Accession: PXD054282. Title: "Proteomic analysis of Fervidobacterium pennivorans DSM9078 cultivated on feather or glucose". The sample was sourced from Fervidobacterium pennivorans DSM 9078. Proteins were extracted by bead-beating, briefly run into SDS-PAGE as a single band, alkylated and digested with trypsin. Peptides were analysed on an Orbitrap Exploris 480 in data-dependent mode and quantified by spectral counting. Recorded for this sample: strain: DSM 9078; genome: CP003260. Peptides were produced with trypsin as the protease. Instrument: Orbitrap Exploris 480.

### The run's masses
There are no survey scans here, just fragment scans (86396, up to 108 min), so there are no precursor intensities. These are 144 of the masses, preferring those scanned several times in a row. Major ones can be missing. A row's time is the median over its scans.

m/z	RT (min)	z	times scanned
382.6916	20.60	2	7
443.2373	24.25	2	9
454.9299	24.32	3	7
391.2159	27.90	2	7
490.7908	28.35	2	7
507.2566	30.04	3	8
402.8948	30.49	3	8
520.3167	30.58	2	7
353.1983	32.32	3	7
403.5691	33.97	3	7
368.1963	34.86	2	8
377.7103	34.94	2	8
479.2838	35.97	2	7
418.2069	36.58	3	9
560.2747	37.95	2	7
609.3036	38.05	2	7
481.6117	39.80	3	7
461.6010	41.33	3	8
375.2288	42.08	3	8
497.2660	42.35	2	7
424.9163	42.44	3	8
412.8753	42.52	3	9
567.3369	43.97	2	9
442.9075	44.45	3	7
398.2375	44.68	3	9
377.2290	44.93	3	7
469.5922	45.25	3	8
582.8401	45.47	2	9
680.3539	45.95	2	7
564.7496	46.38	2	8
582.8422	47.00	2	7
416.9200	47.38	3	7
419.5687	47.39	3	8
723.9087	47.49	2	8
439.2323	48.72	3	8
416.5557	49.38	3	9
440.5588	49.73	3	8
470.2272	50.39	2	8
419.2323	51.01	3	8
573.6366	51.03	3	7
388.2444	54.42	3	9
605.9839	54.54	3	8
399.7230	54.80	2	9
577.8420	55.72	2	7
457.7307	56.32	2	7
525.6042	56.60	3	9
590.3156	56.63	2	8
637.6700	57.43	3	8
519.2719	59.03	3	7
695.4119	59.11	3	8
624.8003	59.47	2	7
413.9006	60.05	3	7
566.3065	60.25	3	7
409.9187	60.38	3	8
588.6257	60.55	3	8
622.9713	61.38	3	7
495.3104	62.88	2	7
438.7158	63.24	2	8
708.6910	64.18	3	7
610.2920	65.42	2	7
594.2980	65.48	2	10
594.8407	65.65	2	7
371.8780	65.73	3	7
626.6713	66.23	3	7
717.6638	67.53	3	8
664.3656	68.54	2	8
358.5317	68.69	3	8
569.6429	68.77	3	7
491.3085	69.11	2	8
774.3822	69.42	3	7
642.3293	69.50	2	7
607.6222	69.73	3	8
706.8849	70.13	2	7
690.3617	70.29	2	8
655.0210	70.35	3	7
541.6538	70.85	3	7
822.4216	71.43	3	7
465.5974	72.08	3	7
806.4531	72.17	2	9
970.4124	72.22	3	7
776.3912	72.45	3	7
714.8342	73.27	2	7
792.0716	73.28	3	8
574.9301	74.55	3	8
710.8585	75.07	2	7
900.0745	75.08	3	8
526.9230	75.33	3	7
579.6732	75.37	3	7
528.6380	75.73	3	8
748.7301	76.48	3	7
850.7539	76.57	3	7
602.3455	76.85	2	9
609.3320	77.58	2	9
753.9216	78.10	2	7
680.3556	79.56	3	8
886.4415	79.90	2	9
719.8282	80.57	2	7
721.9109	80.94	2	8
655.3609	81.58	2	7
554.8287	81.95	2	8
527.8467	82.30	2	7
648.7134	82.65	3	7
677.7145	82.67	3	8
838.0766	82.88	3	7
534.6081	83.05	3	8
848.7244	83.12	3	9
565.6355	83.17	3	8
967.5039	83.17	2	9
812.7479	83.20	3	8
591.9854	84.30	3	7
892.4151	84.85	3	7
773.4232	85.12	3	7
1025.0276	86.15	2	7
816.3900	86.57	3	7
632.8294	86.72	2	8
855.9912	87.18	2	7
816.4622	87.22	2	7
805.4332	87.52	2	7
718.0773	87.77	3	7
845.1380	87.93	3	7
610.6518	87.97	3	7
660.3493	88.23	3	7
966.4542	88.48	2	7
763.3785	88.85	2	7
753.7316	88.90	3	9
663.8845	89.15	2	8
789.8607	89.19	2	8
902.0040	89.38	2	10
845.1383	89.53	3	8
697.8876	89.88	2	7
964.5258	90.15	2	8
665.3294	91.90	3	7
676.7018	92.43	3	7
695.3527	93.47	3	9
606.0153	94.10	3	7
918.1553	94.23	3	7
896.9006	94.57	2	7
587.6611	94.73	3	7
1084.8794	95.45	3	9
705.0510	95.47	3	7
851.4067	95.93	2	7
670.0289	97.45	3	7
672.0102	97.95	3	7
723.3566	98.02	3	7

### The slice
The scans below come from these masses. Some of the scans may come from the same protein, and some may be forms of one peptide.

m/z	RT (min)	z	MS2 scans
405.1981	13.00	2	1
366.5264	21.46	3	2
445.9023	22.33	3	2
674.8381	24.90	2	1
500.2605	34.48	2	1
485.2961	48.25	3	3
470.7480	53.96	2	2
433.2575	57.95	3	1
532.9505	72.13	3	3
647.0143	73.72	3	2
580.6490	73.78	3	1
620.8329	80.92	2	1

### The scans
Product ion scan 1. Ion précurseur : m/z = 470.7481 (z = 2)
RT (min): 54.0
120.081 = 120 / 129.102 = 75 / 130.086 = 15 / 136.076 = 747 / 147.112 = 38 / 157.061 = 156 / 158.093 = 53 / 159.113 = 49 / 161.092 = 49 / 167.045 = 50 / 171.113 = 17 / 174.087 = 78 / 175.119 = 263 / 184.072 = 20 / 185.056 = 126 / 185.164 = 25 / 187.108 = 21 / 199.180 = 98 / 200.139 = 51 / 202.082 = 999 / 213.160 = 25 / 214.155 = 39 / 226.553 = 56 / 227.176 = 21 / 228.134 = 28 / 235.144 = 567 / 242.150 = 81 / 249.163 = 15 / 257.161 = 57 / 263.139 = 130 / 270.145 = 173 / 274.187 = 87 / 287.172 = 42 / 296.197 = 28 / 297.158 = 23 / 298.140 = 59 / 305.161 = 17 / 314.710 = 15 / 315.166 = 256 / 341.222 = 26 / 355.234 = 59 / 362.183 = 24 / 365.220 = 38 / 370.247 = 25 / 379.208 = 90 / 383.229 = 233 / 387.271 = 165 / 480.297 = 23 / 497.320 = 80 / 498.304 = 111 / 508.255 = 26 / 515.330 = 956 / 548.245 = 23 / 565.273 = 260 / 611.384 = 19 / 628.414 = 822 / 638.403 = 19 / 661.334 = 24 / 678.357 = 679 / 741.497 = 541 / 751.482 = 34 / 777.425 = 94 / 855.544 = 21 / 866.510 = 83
Explained peaks:
175.12: y1 +R
379.21: y3 +GF
508.26: y4 +E
565.27: y5 +G
678.36: y6 +L
777.43: y7 +V
263.14: b2 +YV
158.09: y1-NH3
305.16: y2-NH3
362.18: y3-NH3
548.25: y5-NH3
661.33: y6-NH3
235.14: a2
120.08: imm F
136.08: imm Y
Peptide: YVLGEGFR
Conf.: secure
Protein: DUF2179 domain-containing protein (Ferpe_0217, H9UA25)

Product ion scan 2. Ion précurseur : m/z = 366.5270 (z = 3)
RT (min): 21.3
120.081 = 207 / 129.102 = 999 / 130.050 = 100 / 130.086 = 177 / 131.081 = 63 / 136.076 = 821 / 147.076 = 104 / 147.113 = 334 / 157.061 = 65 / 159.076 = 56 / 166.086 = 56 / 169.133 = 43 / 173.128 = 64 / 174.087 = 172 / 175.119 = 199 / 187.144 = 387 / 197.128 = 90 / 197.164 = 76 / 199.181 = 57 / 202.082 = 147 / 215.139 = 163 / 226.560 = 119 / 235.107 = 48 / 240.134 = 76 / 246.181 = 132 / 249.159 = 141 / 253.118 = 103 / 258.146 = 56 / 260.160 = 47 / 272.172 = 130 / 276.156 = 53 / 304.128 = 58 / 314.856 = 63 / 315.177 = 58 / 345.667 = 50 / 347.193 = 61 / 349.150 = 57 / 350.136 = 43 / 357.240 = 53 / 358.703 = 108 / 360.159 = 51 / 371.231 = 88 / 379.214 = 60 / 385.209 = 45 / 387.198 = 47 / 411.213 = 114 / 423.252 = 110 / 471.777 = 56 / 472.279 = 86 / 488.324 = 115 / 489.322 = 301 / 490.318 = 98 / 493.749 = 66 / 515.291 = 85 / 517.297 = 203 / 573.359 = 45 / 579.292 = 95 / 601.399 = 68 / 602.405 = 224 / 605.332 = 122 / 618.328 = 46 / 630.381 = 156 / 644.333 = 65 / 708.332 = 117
Explained peaks:
175.12: y1 +R
579.29: y4 +KM[Oxidation]E
708.33: y5 +E
411.21: y6^2 +L
387.20: y3-CH4SO
515.29: y4-CH4SO
644.33: y5-CH4SO
345.67: y5-H2O^2
379.21: y6-CH4SO^2
249.16: a2
136.08: imm Y
Peptide: YILEKM[Oxidation]ER
Conf.: secure
Protein: DUF2179 domain-containing protein (Ferpe_0217, H9UA25)

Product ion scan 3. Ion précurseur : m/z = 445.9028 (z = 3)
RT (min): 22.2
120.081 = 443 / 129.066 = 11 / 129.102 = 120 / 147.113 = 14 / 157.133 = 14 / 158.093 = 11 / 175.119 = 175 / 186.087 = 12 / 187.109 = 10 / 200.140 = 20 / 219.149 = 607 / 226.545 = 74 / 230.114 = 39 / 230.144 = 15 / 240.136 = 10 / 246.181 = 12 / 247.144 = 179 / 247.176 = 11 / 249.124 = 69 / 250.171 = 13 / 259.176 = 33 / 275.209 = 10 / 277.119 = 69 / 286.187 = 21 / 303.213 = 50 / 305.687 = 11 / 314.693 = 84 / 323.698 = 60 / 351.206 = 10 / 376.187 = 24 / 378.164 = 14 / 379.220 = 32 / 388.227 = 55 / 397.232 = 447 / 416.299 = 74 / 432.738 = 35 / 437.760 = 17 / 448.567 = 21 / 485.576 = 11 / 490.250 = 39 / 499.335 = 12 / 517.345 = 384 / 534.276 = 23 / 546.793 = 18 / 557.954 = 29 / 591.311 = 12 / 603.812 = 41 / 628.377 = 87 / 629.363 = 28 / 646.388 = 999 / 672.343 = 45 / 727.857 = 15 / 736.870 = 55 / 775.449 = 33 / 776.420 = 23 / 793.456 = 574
Explained peaks: no assignments
Peptide: no confident match
Several fragments fit a peptide of similar m/z: VFETIKR (2+), giving y1 175.12, b2 247.14, y2 303.21, b3 376.19, y3 416.30, y4 517.35, y5 646.39, y6 793.46

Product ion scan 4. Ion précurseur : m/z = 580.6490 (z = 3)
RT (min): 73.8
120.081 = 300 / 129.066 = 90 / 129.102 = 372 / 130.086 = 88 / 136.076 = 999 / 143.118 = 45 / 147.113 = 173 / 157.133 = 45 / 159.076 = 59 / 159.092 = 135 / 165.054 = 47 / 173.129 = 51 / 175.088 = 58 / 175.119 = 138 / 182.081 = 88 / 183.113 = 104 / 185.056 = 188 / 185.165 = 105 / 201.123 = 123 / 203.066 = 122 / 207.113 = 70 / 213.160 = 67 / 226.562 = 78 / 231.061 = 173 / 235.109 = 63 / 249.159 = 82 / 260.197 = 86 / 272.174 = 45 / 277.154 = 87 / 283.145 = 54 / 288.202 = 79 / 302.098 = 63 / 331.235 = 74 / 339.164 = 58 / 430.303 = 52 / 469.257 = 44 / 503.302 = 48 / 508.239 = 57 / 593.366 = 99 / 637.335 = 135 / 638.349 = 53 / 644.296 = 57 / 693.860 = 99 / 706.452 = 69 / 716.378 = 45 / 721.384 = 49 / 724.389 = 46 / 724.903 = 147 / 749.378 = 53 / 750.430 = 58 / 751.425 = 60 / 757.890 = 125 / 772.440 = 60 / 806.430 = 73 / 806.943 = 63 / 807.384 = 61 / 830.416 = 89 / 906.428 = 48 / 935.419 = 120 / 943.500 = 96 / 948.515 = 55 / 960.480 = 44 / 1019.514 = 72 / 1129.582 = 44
Explained peaks:
147.11: y1 +K
260.20: y2 +L
331.24: y3 +A
430.30: y4 +V
593.37: y5 +Y
706.45: y6 +L
724.90: y13^2
806.43: y14^2 +Y
129.07: b2 +GA
935.42: b9
129.10: y1-H2O
130.09: y1-NH3
1129.58: b11-H2O
136.08: imm Y
Peptide: GAYSGRDIDVLYVALK
Conf.: secure
Protein: DUF2179 domain-containing protein (Ferpe_0217, H9UA25)

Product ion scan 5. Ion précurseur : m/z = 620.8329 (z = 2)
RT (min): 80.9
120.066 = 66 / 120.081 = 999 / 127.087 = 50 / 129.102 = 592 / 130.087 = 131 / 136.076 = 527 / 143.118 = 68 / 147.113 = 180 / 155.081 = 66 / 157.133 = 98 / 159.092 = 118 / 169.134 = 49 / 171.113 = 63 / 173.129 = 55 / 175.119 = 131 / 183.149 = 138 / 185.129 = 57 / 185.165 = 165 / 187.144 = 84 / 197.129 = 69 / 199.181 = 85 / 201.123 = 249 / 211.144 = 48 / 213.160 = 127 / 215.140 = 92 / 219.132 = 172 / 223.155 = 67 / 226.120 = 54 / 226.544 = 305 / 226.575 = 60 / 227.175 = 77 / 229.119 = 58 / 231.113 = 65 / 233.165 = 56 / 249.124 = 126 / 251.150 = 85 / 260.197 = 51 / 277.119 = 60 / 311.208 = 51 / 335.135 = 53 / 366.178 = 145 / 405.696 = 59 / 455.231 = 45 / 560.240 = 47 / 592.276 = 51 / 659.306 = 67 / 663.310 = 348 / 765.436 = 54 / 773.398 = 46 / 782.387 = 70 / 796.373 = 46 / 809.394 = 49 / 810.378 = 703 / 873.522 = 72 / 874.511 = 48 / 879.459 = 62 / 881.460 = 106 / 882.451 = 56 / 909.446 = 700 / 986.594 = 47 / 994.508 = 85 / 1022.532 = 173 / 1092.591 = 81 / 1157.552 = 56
Explained peaks:
120.07: y1 +T
219.13: y2 +V
251.15: b2 +HI
366.18: b3 +D
592.28: b5 +PE
663.31: b6 +A
810.38: b7 +F
405.70: b7^2
909.45: b8 +V
455.23: b8^2
1022.53: b9 +I
201.12: y2-H2O
223.16: a2
782.39: a7
185.17: internal-VI-CO
213.16: internal-VI
229.12: internal-ID
120.08: imm F
Peptide: HIDPEAFVIVT
Conf.: secure
Protein: DUF2179 domain-containing protein (Ferpe_0217, H9UA25)

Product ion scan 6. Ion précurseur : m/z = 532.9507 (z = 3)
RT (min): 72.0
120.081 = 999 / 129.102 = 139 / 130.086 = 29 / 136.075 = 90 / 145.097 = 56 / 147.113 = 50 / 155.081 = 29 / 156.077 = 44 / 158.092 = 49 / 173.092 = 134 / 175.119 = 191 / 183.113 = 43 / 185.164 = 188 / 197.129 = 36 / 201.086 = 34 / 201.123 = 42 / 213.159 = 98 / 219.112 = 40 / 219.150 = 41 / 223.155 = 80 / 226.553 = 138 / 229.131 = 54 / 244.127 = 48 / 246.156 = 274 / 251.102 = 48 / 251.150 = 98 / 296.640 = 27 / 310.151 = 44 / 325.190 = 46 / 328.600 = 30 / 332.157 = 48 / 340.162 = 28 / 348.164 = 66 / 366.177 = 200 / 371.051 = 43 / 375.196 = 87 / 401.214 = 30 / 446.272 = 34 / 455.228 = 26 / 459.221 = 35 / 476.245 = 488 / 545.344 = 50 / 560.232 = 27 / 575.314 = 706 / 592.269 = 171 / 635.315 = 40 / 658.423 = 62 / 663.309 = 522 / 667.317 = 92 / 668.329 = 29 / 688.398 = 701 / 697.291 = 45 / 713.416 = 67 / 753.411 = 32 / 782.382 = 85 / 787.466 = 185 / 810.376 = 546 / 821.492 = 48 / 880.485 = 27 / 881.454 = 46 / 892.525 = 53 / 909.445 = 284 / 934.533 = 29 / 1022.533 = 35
Compared with scan 5, the neutral mass is about 356.18 Da heavier. The peaks in common include that scan's b2, b3, b5, b6, b7, b8, b8^2 and b9. Shifted by that mass: that scan's y1 to 476.25 (y4 here), y2 to 575.31 (y5 here).
Explained peaks:
175.12: y1 +R
246.16: y2 +A
375.20: y3 +E
476.25: y4 +T
575.31: y5 +V
688.40: y6 +I
787.47: y7 +V
934.53: y8 +F
251.15: b2 +HI
366.18: b3 +D
592.27: b5 +PE
296.64: b5^2
663.31: b6 +A
332.16: b6^2
810.38: b7 +F
909.45: b8 +V
455.23: b8^2
1022.53: b9 +I
158.09: y1-NH3
229.13: y2-NH3
459.22: y4-NH3
348.16: b3-H2O
223.16: a2
635.32: a6
782.38: a7
881.45: a8
173.09: internal-EA-CO
183.11: internal-VT-H2O
185.16: internal-VI-CO
201.09: internal-EA
201.12: internal-VT
213.16: internal-VI
219.11: internal-AF
120.08: imm F
Peptide: HIDPEAFVIVTEAR
Conf.: secure
Protein: DUF2179 domain-containing protein (Ferpe_0217, H9UA25)

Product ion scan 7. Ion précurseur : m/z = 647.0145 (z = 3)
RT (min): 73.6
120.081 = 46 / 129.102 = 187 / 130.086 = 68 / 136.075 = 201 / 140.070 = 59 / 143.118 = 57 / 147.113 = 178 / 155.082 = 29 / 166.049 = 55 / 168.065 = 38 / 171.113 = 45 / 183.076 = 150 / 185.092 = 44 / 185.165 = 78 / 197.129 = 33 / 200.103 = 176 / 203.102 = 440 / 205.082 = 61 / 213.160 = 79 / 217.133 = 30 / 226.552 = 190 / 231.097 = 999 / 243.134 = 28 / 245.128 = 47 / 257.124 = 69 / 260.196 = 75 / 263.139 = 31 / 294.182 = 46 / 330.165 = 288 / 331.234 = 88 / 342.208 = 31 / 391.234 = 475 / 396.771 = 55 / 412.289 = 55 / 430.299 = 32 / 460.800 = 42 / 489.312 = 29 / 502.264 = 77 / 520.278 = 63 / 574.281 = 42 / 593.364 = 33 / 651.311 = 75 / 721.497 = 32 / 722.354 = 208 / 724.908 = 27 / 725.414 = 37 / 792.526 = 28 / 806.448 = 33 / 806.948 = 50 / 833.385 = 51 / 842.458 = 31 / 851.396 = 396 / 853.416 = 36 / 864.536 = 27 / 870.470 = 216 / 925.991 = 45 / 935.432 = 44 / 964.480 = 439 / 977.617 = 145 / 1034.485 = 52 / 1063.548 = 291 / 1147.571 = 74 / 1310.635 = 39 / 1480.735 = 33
Against scan 4, this peptide measures about 199.10 Da heavier. Shared peaks include that scan's y1, y2, y3, y4, y5 and y13^2.
Explained peaks:
147.11: y1 +K
260.20: y2 +L
331.23: y3 +A
430.30: y4 +V
593.36: y5 +Y
724.91: y13^2
870.47: y16^2 +GAY
200.10: b2 +AQ
257.12: b3 +G
129.10: y1-H2O
130.09: y1-NH3
412.29: y4-H2O
925.99: y17-NH3^2
183.08: b2-NH3
136.08: imm Y
725.41: y13^2 13C
Peptide: AQGAYSGRDIDVLYVALK
Conf.: secure
Protein: DUF2179 domain-containing protein (Ferpe_0217, H9UA25)

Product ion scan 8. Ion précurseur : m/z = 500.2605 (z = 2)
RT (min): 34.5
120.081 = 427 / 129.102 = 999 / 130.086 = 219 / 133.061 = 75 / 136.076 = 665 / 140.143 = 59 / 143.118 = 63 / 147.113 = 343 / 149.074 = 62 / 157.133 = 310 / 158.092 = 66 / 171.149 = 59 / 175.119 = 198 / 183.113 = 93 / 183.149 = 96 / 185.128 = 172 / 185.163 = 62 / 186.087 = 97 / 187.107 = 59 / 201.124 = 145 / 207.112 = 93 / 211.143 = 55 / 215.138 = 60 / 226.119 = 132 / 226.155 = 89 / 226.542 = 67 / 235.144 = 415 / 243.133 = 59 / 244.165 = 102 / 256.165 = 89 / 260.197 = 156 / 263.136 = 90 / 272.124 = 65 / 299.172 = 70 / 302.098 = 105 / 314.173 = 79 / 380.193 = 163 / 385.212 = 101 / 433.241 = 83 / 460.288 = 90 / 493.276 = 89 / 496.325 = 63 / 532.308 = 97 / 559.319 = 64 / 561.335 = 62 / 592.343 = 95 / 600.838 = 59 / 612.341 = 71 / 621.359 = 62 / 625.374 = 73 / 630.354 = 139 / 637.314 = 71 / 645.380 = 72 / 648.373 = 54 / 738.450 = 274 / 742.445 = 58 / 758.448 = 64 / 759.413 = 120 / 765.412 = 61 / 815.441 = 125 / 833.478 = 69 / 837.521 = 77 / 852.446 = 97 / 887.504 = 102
Explained peaks:
147.11: y1 +K
260.20: y2 +L
637.31: y5 +DFD
765.41: y6 +K
852.45: y7 +S
129.10: y1-H2O
130.09: y1-NH3
207.11: a2
120.08: imm F
Peptide: FSKDFDLK
Conf.: secure
Protein: DUF2179 domain-containing protein (Ferpe_0217, H9UA25)

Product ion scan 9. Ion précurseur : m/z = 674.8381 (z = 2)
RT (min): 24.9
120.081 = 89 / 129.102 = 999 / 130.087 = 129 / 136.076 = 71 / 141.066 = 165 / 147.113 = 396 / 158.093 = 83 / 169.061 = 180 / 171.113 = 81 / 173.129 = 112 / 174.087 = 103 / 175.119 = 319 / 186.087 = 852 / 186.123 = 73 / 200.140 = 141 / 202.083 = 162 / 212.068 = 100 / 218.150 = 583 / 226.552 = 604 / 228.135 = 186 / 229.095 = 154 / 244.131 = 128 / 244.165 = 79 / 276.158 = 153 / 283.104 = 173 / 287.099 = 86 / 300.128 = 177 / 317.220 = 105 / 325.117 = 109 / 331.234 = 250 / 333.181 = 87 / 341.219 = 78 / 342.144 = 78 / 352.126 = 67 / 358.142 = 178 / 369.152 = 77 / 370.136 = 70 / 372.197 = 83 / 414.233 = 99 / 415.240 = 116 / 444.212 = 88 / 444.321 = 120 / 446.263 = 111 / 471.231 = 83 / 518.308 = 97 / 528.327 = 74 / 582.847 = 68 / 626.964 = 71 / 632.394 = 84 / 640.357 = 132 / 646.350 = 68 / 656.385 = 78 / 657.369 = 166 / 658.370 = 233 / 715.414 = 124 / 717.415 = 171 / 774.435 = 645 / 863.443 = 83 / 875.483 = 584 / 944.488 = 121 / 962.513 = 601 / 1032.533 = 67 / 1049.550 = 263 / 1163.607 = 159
Explained peaks:
147.11: y1 +K
218.15: y2 +A
331.23: y3 +I
444.32: y4 +I
717.42: y7 +GTD
774.44: y8 +G
875.48: y9 +T
962.51: y10 +S
1049.55: y11 +S
186.09: b2 +AN
300.13: b3 +N
129.10: y1-H2O
130.09: y1-NH3
200.14: y2-H2O
169.06: b2-NH3
283.10: b3-NH3
369.15: b4-H2O
370.14: b4-NH3
158.09: a2
174.09: internal-NS-CO
202.08: internal-NS
229.10: internal-NN
Peptide: ANNSSTGGTDIIAK
Conf.: secure
Protein: DUF2179 domain-containing protein (Ferpe_0217, H9UA25)

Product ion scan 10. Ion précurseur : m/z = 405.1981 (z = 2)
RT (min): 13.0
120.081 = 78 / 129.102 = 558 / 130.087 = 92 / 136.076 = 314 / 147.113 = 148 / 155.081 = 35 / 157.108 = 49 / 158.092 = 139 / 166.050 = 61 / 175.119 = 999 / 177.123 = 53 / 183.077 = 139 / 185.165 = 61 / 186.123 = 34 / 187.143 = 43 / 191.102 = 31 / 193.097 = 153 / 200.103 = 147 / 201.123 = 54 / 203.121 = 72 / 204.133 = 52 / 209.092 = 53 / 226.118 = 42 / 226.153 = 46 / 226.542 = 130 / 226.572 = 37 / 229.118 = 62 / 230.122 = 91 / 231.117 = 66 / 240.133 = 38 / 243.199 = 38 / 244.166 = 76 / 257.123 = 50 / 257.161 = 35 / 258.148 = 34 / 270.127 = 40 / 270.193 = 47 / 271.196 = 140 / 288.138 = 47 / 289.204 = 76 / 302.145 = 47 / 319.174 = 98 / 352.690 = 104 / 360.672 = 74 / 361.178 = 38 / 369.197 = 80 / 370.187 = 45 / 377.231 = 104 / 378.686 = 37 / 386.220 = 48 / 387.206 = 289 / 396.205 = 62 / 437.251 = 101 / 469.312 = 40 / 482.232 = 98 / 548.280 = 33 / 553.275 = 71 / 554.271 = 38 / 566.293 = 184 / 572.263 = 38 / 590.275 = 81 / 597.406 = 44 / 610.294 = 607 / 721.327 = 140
Explained peaks:
175.12: y1 +R
319.17: y3 +SG
482.23: y4 +Y
553.28: y5 +A
610.29: y6 +G
200.10: b2 +AQ
257.12: b3 +G
157.11: y1-H2O
158.09: y1-NH3
302.15: y3-NH3
721.33: y7-NH3
360.67: y7-H2O^2
183.08: b2-NH3
136.08: imm Y
Peptide: AQGAYSGR
Conf.: secure
Protein: DUF2179 domain-containing protein (Ferpe_0217, H9UA25)

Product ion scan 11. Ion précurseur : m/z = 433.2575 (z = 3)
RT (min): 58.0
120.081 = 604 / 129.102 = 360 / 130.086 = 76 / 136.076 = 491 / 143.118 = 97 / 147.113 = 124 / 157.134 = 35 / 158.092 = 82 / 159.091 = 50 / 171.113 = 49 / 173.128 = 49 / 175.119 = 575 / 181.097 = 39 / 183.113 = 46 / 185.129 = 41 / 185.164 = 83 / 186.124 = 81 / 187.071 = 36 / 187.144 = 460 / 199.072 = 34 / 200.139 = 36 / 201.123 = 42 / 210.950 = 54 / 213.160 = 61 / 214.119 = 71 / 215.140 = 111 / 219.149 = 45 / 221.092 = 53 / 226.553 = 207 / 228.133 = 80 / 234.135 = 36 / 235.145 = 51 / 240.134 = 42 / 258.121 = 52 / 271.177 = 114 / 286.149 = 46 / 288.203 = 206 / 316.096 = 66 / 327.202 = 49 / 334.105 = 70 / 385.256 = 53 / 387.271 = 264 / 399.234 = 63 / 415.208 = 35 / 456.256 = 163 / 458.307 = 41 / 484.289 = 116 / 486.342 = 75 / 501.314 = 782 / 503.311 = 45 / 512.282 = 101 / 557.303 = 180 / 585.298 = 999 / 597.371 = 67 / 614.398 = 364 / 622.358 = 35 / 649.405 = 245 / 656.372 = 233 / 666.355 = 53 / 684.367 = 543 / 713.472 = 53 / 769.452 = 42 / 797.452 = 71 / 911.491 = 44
Explained peaks:
175.12: y1 +R
288.20: y2 +I
387.27: y3 +V
501.31: y4 +N
614.40: y5 +L
713.47: y6 +V
286.15: b2 +RE
399.23: b3 +L
456.26: b4 +G
585.30: b5 +E
684.37: b6 +V
797.45: b7 +L
911.49: b8 +N
158.09: y1-NH3
271.18: y2-NH3
484.29: y4-NH3
597.37: y5-NH3
666.36: b6-H2O
557.30: a5
656.37: a6
769.45: a7
143.12: internal-LG-CO
171.11: internal-LG
185.16: internal-VL-CO
186.12: internal-NV-CO
187.07: internal-GE
200.14: internal-LN-CO
213.16: internal-VL
214.12: internal-NV
228.13: internal-LN
327.20: internal-VLN
Peptide: RELGEVLNVIR
Conf.: secure
Protein: DUF2179 domain-containing protein (Ferpe_0217, H9UA25)

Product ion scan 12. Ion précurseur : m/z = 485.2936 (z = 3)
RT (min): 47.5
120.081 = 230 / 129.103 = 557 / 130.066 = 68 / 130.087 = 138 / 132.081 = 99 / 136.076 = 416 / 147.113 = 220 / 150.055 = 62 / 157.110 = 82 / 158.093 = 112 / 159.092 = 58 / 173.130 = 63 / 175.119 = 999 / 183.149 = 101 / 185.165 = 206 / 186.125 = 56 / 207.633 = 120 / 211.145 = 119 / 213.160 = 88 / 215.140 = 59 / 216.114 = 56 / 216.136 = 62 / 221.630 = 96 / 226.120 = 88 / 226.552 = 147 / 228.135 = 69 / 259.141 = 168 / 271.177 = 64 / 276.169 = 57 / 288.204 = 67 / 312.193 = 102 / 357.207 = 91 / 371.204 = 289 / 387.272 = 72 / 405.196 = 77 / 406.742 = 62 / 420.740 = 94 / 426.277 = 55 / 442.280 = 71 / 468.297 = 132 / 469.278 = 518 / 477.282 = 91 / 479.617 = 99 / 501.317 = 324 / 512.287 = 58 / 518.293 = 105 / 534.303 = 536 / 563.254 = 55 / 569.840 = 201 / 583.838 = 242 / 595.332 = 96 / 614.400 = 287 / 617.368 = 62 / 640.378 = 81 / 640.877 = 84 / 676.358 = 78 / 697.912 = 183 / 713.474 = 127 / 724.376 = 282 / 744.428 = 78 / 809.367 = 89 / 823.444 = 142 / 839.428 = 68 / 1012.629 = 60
Compared with scan 11, the neutral mass is about 156.11 Da heavier. Shared peaks include scan 11's y1, y2, y3, y4, y5 and y6.
Explained peaks:
175.12: y1 +R
288.20: y2 +I
387.27: y3 +V
501.32: y4 +N
614.40: y5 +L
713.47: y6 +V
157.11: b2^2 +RR
221.63: b3^2 +E
371.20: b6^2 +LGE
420.74: b7^2 +V
477.28: b8^2 +L
534.30: b9^2 +N
583.84: b10^2 +V
640.38: b11^2 +I
158.09: y1-NH3
271.18: y2-NH3
640.88: y11-NH3^2
595.33: b5-NH3
724.38: b6-NH3
823.44: b7-NH3
479.62: prec-NH3^3
185.17: internal-VL-CO
213.16: internal-VL
228.14: internal-LN
Peptide: RRELGEVLNVIR
Conf.: secure
Protein: DUF2179 domain-containing protein (Ferpe_0217, H9UA25)

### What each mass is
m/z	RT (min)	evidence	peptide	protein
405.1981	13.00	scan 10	AQGAYSGR	DUF2179 domain-containing protein (H9UA25)
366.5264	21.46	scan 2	YILEKM[Oxidation]ER	DUF2179 domain-containing protein (H9UA25)
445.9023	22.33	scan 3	unlabelled	-
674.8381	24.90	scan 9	ANNSSTGGTDIIAK	DUF2179 domain-containing protein (H9UA25)
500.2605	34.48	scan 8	FSKDFDLK	DUF2179 domain-containing protein (H9UA25)
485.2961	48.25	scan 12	RRELGEVLNVIR	DUF2179 domain-containing protein (H9UA25)
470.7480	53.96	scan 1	YVLGEGFR	DUF2179 domain-containing protein (H9UA25)
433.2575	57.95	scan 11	RELGEVLNVIR	DUF2179 domain-containing protein (H9UA25)
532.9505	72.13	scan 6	HIDPEAFVIVTEAR	DUF2179 domain-containing protein (H9UA25)
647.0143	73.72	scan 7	AQGAYSGRDIDVLYVALK	DUF2179 domain-containing protein (H9UA25)
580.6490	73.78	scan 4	GAYSGRDIDVLYVALK	DUF2179 domain-containing protein (H9UA25)
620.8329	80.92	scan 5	HIDPEAFVIVT	DUF2179 domain-containing protein (H9UA25)

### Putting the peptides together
- Scans 1, 2, 4, 5, 6, 7, 8, 9, 10, 11 and 12: 11 peptides of DUF2179 domain-containing protein (Ferpe_0217, H9UA25). These scans cover residues 4-11, 136-149, 223-230 and 237-288 of its 294 residues.